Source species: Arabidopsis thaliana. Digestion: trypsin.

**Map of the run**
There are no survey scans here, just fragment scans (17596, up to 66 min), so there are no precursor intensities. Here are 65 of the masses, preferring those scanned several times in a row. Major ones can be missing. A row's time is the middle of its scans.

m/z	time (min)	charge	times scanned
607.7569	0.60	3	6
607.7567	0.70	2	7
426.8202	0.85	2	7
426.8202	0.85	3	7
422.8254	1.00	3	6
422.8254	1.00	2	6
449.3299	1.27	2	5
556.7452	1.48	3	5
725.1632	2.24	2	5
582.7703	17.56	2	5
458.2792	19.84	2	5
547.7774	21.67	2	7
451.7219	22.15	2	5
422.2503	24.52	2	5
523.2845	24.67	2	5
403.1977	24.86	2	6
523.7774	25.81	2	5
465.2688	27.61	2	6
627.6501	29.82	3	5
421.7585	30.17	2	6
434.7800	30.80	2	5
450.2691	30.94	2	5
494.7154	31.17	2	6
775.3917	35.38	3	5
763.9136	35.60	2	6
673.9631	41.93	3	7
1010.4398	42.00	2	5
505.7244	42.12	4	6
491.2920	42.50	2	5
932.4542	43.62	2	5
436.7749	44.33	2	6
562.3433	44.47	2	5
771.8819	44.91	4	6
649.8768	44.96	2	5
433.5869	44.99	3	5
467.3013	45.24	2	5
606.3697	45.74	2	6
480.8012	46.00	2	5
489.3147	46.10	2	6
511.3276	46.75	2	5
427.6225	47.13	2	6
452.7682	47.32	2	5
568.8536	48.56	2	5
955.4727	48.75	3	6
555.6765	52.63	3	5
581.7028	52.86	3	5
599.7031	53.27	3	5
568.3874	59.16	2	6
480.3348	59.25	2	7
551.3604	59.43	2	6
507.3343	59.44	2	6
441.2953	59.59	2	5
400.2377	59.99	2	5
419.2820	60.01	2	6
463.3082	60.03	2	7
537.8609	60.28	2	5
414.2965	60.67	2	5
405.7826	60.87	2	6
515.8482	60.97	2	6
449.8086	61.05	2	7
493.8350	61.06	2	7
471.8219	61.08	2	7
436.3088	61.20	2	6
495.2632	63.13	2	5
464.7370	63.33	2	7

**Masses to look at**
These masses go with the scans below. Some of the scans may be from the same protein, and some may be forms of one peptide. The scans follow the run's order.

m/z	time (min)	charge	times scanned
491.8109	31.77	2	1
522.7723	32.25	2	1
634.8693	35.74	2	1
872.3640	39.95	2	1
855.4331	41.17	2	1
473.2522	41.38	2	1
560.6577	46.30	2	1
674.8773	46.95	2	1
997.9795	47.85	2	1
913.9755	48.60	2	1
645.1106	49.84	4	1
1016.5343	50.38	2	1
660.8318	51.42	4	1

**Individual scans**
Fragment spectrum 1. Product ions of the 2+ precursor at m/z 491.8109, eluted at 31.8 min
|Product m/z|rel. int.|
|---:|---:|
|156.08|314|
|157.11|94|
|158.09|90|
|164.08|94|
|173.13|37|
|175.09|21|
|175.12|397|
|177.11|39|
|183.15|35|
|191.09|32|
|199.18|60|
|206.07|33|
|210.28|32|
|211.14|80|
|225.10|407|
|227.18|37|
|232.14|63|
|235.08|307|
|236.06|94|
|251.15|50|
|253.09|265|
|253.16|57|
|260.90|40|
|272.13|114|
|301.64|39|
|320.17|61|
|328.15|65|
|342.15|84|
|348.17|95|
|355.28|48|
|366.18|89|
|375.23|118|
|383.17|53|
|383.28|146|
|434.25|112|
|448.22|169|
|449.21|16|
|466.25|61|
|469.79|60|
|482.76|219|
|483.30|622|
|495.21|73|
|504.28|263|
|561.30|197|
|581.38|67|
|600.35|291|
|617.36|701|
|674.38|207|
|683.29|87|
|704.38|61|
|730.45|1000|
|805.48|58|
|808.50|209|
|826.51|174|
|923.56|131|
Fragment ions:
* 175.12 = y1 +R
* 600.35 = y5
* 826.51 = y7 +LI
* 383.28 = b3 +RLI
* 581.38 = b5 +PT
* 808.50 = b7 +LN
* 157.11 = y1-H2O
* 158.09 = y1-NH3
* 272.13 = y2-NH3
* 253.16 = b2-NH3
* 355.28 = a3
* 483.30 = p-NH3^2
Candidates:
1) RLIPTLNR, probable
From: Protein groES (At1g23100, Q8LDC9)
Further peaks fit a co-eluting peptide: STHGYHIILSEGR/3 at m/z 490.59, with y2 232.14, b4 383.17, y4 448.22, y5 561.30, y6 674.38, b6 683.29

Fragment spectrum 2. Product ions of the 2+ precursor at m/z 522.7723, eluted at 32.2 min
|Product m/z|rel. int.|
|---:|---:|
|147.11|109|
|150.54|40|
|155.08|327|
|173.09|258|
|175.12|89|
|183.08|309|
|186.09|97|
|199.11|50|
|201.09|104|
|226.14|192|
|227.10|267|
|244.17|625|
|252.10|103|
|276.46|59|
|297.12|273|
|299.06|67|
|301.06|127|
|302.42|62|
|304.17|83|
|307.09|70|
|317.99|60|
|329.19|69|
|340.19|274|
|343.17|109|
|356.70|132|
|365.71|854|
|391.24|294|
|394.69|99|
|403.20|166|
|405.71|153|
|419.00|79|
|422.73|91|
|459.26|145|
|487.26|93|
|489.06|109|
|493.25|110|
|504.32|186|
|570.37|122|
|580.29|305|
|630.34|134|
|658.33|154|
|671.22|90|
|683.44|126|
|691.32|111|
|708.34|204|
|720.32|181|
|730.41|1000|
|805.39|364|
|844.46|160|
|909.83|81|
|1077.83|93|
Fragment ions:
* 147.11 = y1 +K
* 244.17 = y2 +P
* 391.24 = y3 +F
* 504.32 = y4 +L
* 730.41 = y6 +PE
* 365.71 = y6^2
* 844.46 = y7 +N
* 422.73 = y7^2
* 201.09 = b2 +EA
* 356.70 = y6-H2O^2
* 183.08 = b2-H2O
* 297.12 = b3-H2O
* 173.09 = a2
* 186.09 = internal AN
* 199.11 = internal PE-CO
* 227.10 = internal PE
* 340.19 = internal PEL
* 487.26 = internal PELF
Candidates:
1) EANPELFPK, secure
From: CCHC-type domain-containing protein (At5g52380, A0A178UL73)
Further peaks fit a co-eluting peptide: GERPAFTPQSGNFR/3 at m/z 521.93, with y1 175.12, b3 343.17, y4 493.25, y5 580.29, b6 658.33, y6 708.34, y7 805.39

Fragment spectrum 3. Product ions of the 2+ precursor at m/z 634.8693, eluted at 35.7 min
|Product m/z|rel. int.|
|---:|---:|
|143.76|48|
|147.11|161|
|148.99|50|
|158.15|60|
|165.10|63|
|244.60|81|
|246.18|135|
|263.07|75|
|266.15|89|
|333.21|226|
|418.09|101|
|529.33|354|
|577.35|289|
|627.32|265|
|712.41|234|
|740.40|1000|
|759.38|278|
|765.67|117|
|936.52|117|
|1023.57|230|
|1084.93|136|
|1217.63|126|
Fragment ions:
* 147.11 = y1 +K
* 246.18 = y2 +V
* 333.21 = y3 +S
* 529.33 = y5 +PV
* 577.35 = y11^2
* 627.32 = b6
* 740.40 = b7 +I
* 936.52 = b9 +PV
* 1023.57 = b10 +S
* 712.41 = a7
Candidates:
1) DRAGNLIPVSVK, secure
From: Protein groES (At1g23100, Q8LDC9)

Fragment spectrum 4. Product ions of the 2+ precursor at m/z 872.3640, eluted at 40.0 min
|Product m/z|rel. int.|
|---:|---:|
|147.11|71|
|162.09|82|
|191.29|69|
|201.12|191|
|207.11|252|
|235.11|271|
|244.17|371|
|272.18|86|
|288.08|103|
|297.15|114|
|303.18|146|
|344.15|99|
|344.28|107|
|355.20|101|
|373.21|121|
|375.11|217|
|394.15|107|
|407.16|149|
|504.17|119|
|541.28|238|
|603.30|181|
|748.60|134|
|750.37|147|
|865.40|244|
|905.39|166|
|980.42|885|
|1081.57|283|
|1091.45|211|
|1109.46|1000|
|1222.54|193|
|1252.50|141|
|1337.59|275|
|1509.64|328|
Fragment ions:
* 147.11 = y1 +K
* 244.17 = y2 +P
* 373.21 = y3 +E
* 603.30 = y5 +TE
* 750.37 = y6 +F
* 865.40 = y7 +D
* 980.42 = y8 +D
* 1109.46 = y9 +E
* 1222.54 = y10 +L
* 1337.59 = y11 +D
* 1509.64 = y13 +GD
* 235.11 = b2 +FS
* 407.16 = b4 +GD
* 355.20 = y3-H2O
* 1091.45 = y9-H2O
* 504.17 = b5-H2O
* 207.11 = a2
* 344.15 = internal DDL
* 375.11 = internal SGDD
Candidates:
1) FSGDDLEDDFTEEPK, secure
From: CCHC-type domain-containing protein (At5g52380, A0A178UL73)

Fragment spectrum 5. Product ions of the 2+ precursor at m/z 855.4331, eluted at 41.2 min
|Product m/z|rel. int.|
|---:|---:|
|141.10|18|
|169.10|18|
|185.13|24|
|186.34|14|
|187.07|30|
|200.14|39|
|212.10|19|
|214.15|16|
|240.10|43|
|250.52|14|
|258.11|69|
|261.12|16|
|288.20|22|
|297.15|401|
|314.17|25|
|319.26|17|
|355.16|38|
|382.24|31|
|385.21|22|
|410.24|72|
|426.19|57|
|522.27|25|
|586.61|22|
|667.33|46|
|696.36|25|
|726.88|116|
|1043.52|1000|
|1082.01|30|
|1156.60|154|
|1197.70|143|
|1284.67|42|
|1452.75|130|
Fragment ions:
* 288.20 = y2 +LR
* 1043.52 = y9
* 522.27 = y9^2
* 1156.60 = y10 +I
* 1284.67 = y11 +Q
* 1452.75 = y13 +PA
* 726.88 = y13^2
* 187.07 = b2 +GE
* 258.11 = b3 +A
* 355.16 = b4 +P
* 426.19 = b5 +A
* 667.33 = b7 +QI
* 240.10 = b3-H2O
* 141.10 = internal AP-CO
* 169.10 = internal AP
* 297.15 = internal PAQ
* 410.24 = internal PAQI
Candidates:
1) GEAPAQIPTSFGHELR, probable
From: Transcription elongation factor SPT4 homolog 1 (At5g08565, Q8LCQ3)

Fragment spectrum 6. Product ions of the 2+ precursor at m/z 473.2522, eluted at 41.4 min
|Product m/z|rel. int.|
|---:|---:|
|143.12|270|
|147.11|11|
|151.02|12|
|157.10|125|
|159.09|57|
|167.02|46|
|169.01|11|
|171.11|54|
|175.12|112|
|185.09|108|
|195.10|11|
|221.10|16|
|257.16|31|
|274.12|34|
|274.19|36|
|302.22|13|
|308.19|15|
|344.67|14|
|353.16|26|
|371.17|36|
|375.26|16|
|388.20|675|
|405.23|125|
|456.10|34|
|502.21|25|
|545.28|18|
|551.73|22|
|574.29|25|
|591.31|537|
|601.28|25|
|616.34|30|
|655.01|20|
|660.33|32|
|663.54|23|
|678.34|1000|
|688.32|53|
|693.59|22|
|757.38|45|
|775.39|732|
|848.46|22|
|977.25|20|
Fragment ions:
* 175.12 = y1 +R
* 274.19 = y2 +V
* 405.23 = y3 +M
* 591.31 = y4 +W
* 678.34 = y5 +S
* 775.39 = y6 +P
* 388.20 = y6^2
* 171.11 = b2 +GL
* 257.16 = y2-NH3
* 574.29 = y4-NH3
* 660.33 = y5-H2O
* 757.38 = y6-H2O
* 143.12 = a2
* 157.10 = internal PS-CO
* 185.09 = internal PS
* 274.12 = internal SW
* 353.16 = internal PSW-H2O
* 371.17 = internal PSW
* 502.21 = internal PSWM
* 601.28 = internal PSWMV
* 159.09 = imm. W
Candidates:
1) GLPSWMVR, secure
From: Uncharacterized protein (AXX17_At4g03010, A0A178V0R0)

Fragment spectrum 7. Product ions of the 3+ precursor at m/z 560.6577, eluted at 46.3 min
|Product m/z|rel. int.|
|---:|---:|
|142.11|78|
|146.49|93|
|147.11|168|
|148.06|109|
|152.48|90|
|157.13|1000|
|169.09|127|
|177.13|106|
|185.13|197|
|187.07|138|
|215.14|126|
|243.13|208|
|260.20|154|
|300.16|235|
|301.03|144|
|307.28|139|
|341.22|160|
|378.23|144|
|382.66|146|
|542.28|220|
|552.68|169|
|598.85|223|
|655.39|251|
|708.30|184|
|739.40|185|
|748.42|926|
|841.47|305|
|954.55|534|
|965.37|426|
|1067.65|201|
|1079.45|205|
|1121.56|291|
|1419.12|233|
Fragment ions:
* 147.11 = y1 +K
* 260.20 = y2 +L
* 841.47 = y7
* 954.55 = y8 +L
* 1067.65 = y9 +I
* 598.85 = y10^2 +E
* 655.39 = y11^2 +I
* 748.42 = y13^2 +GE
* 185.13 = b2 +AL
* 157.13 = a2
* 215.14 = internal TL
* 243.13 = internal EI
* 300.16 = internal LGE
Candidates:
1) ALGEIEILHTETLLK, secure
From: Protein EMSY-LIKE 3 (EML3, F4K2F0)

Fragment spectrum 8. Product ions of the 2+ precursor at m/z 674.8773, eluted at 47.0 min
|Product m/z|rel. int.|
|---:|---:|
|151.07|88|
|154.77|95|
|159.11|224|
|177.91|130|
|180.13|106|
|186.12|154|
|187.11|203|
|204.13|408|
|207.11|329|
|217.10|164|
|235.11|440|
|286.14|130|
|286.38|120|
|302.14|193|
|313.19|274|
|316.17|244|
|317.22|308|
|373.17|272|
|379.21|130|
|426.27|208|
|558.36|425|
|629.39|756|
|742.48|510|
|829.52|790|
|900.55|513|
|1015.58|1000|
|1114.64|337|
Fragment ions:
* 204.13 = y2 +GK
* 317.22 = y3 +I
* 558.36 = y6 +GAI
* 629.39 = y7 +A
* 742.48 = y8 +L
* 829.52 = y9 +S
* 900.55 = y10 +A
* 1015.58 = y11 +D
* 1114.64 = y12 +V
* 235.11 = b2 +FS
* 186.12 = y2-H2O
* 187.11 = y2-NH3
* 217.10 = b2-H2O
* 316.17 = b3-H2O
* 207.11 = a2
* 286.14 = internal VDA
* 302.14 = internal SVD
* 313.19 = internal LAGA
* 373.17 = internal SVDA
Candidates:
1) FSVDASLAGAIIGK, secure
From: Zinc finger CCCH domain-containing protein 36 (At3g12130, Q9C7C3)

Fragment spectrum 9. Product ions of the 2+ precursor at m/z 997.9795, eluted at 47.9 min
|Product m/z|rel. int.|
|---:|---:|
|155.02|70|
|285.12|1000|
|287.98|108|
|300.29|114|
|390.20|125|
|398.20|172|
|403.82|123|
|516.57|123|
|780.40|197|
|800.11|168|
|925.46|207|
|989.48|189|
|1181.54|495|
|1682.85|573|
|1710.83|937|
Fragment ions:
* 285.12 = y2 +HE
* 398.20 = y3 +L
* 390.20 = b3 +EFL
* 1181.54 = b9
* 1710.83 = b14
Candidates:
1) EFLLYRDEDIMATLHE, probable
From: Protein groES (At1g23100, Q8LDC9)

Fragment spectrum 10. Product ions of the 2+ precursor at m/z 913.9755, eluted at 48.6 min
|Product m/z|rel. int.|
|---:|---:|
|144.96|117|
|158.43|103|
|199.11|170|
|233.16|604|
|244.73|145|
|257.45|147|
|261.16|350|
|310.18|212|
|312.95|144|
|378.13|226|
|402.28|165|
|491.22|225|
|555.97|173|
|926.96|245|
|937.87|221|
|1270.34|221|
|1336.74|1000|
Fragment ions:
* 310.18 = y2 +YK
* 1336.74 = y12
* 261.16 = b2 +LF
* 491.22 = b4 +DD
* 233.16 = a2
* 199.11 = internal PT
* 378.13 = internal FDD
Candidates:
1) LFDDPTTVETIVSVYK, uncertain
From: Protein RDM16 (RDM16, Q9C7E7), if the peptide is right

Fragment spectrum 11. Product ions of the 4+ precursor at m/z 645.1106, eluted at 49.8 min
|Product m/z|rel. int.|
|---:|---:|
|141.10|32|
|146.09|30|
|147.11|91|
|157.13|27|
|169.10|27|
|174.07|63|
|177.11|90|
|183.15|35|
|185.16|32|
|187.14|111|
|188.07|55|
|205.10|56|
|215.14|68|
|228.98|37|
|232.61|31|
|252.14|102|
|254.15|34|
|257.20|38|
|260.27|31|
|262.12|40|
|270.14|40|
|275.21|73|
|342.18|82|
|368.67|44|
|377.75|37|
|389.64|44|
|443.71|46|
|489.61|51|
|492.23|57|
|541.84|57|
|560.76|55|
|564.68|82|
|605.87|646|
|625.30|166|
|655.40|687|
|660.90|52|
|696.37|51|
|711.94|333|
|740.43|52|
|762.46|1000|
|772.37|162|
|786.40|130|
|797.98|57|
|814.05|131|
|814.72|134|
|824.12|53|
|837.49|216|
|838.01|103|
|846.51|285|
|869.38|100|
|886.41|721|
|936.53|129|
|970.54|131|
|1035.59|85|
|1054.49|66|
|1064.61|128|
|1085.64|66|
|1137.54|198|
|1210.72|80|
Fragment ions:
* 147.11 = y1 +K
* 275.21 = y2 +K
* 541.84 = y9^2
* 1210.72 = y11 +GA
* 605.87 = y11^2
* 655.40 = y12^2 +V
* 711.94 = y13^2 +I
* 762.46 = y14^2 +T
* 797.98 = y15^2 +A
* 846.51 = y16^2 +P
* 564.68 = y16^3
* 342.18 = b3 +MPI
* 625.30 = b6 +GPE
* 772.37 = b7 +F
* 886.41 = b8 +N
* 1054.49 = b10 +PA
* 257.20 = y2-H2O
* 838.01 = y16-NH3^2
* 869.38 = b8-NH3
* 1137.54 = b11-H2O
* 141.10 = internal PA-CO
* 169.10 = internal PA
* 187.14 = internal TI-CO
* 215.14 = internal TI
* 262.12 = internal FN
* 270.14 = internal PAT
Candidates:
1) MPIGPEFNPATIVGALNRPEVVKK, probable
From: Uncharacterized protein (AXX17_At4g03010, A0A178V0R0)

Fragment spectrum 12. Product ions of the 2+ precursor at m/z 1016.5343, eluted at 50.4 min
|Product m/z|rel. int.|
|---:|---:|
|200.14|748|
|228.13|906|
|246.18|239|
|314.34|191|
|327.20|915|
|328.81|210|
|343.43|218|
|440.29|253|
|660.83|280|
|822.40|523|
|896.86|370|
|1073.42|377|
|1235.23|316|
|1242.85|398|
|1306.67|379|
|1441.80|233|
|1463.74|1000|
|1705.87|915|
Fragment ions:
* 246.18 = y2 +VK
* 822.40 = y8
* 1463.74 = y14
* 1705.87 = y16 +LE
* 228.13 = b2 +NI
* 327.20 = b3 +V
* 440.29 = b4 +L
* 200.14 = a2
Candidates:
1) NIVLEGTLEQISEASAMVK, probable
From: Zinc finger CCCH domain-containing protein 36 (At3g12130, Q9C7C3)

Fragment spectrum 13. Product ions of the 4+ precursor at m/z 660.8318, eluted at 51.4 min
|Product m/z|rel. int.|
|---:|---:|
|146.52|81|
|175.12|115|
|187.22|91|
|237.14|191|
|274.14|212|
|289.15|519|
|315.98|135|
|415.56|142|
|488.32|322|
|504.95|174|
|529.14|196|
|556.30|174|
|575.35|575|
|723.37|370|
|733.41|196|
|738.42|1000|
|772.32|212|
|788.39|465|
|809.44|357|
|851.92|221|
Fragment ions:
* 175.12 = y1 +R
* 488.32 = y4 +SIL
* 575.35 = y5 +S
* 738.42 = y6 +Y
* 809.44 = y7 +A
* 237.14 = b2 +VH
* 723.37 = b12^2
* 851.92 = b14^2 +EQ
Candidates:
1) VHNEMETQIHLIEQEAYSSILR, probable
From: Protein EMSY-LIKE 3 (EML3, F4K2F0)

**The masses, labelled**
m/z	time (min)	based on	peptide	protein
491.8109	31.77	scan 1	RLIPTLNR	Protein groES (Q8LDC9)
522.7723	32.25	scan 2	EANPELFPK	CCHC-type domain-containing protein (A0A178UL73)
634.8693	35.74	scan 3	DRAGNLIPVSVK	Protein groES (Q8LDC9)
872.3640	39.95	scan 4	FSGDDLEDDFTEEPK	CCHC-type domain-containing protein (A0A178UL73)
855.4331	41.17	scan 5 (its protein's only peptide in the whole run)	GEAPAQIPTSFGHELR	At5g08565 (rests on one peptide)
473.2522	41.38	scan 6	GLPSWMVR	Uncharacterized protein (A0A178V0R0)
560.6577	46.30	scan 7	ALGEIEILHTETLLK	EML3
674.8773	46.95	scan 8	FSVDASLAGAIIGK	At3g12130
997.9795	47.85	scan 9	EFLLYRDEDIMATLHE	Protein groES (Q8LDC9)
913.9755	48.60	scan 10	LFDDPTTVETIVSVYK (uncertain)	RDM16, if the peptide is right
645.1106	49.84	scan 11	MPIGPEFNPATIVGALNRPEVVKK	Uncharacterized protein (A0A178V0R0)
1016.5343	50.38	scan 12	NIVLEGTLEQISEASAMVK	At3g12130
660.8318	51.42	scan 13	VHNEMETQIHLIEQEAYSSILR	EML3

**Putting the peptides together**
- Scans 1, 3 and 9: 3 peptides of Protein groES (At1g23100, Q8LDC9). These scans cover residues 4-11, 50-61 and 82-97 of its 97 residues.
- Scans 2 and 4: 2 peptides of CCHC-type domain-containing protein (At5g52380, A0A178UL73). These scans cover residues 15-23 and 222-236 of its 268 residues.
- Scans 6 and 11: 2 peptides of Uncharacterized protein (AXX17_At4g03010, A0A178V0R0). These scans cover residues 714-721 and 779-802 of its 855 residues.
- Scans 7 and 13: 2 peptides of Protein EMSY-LIKE 3 (EML3, F4K2F0). These scans cover residues 46-67 and 335-349 of its 397 residues.
- Scans 8 and 12: 2 peptides of Zinc finger CCCH domain-containing protein 36 (At3g12130, Q9C7C3). These scans cover residues 118-131 and 160-178 of its 248 residues.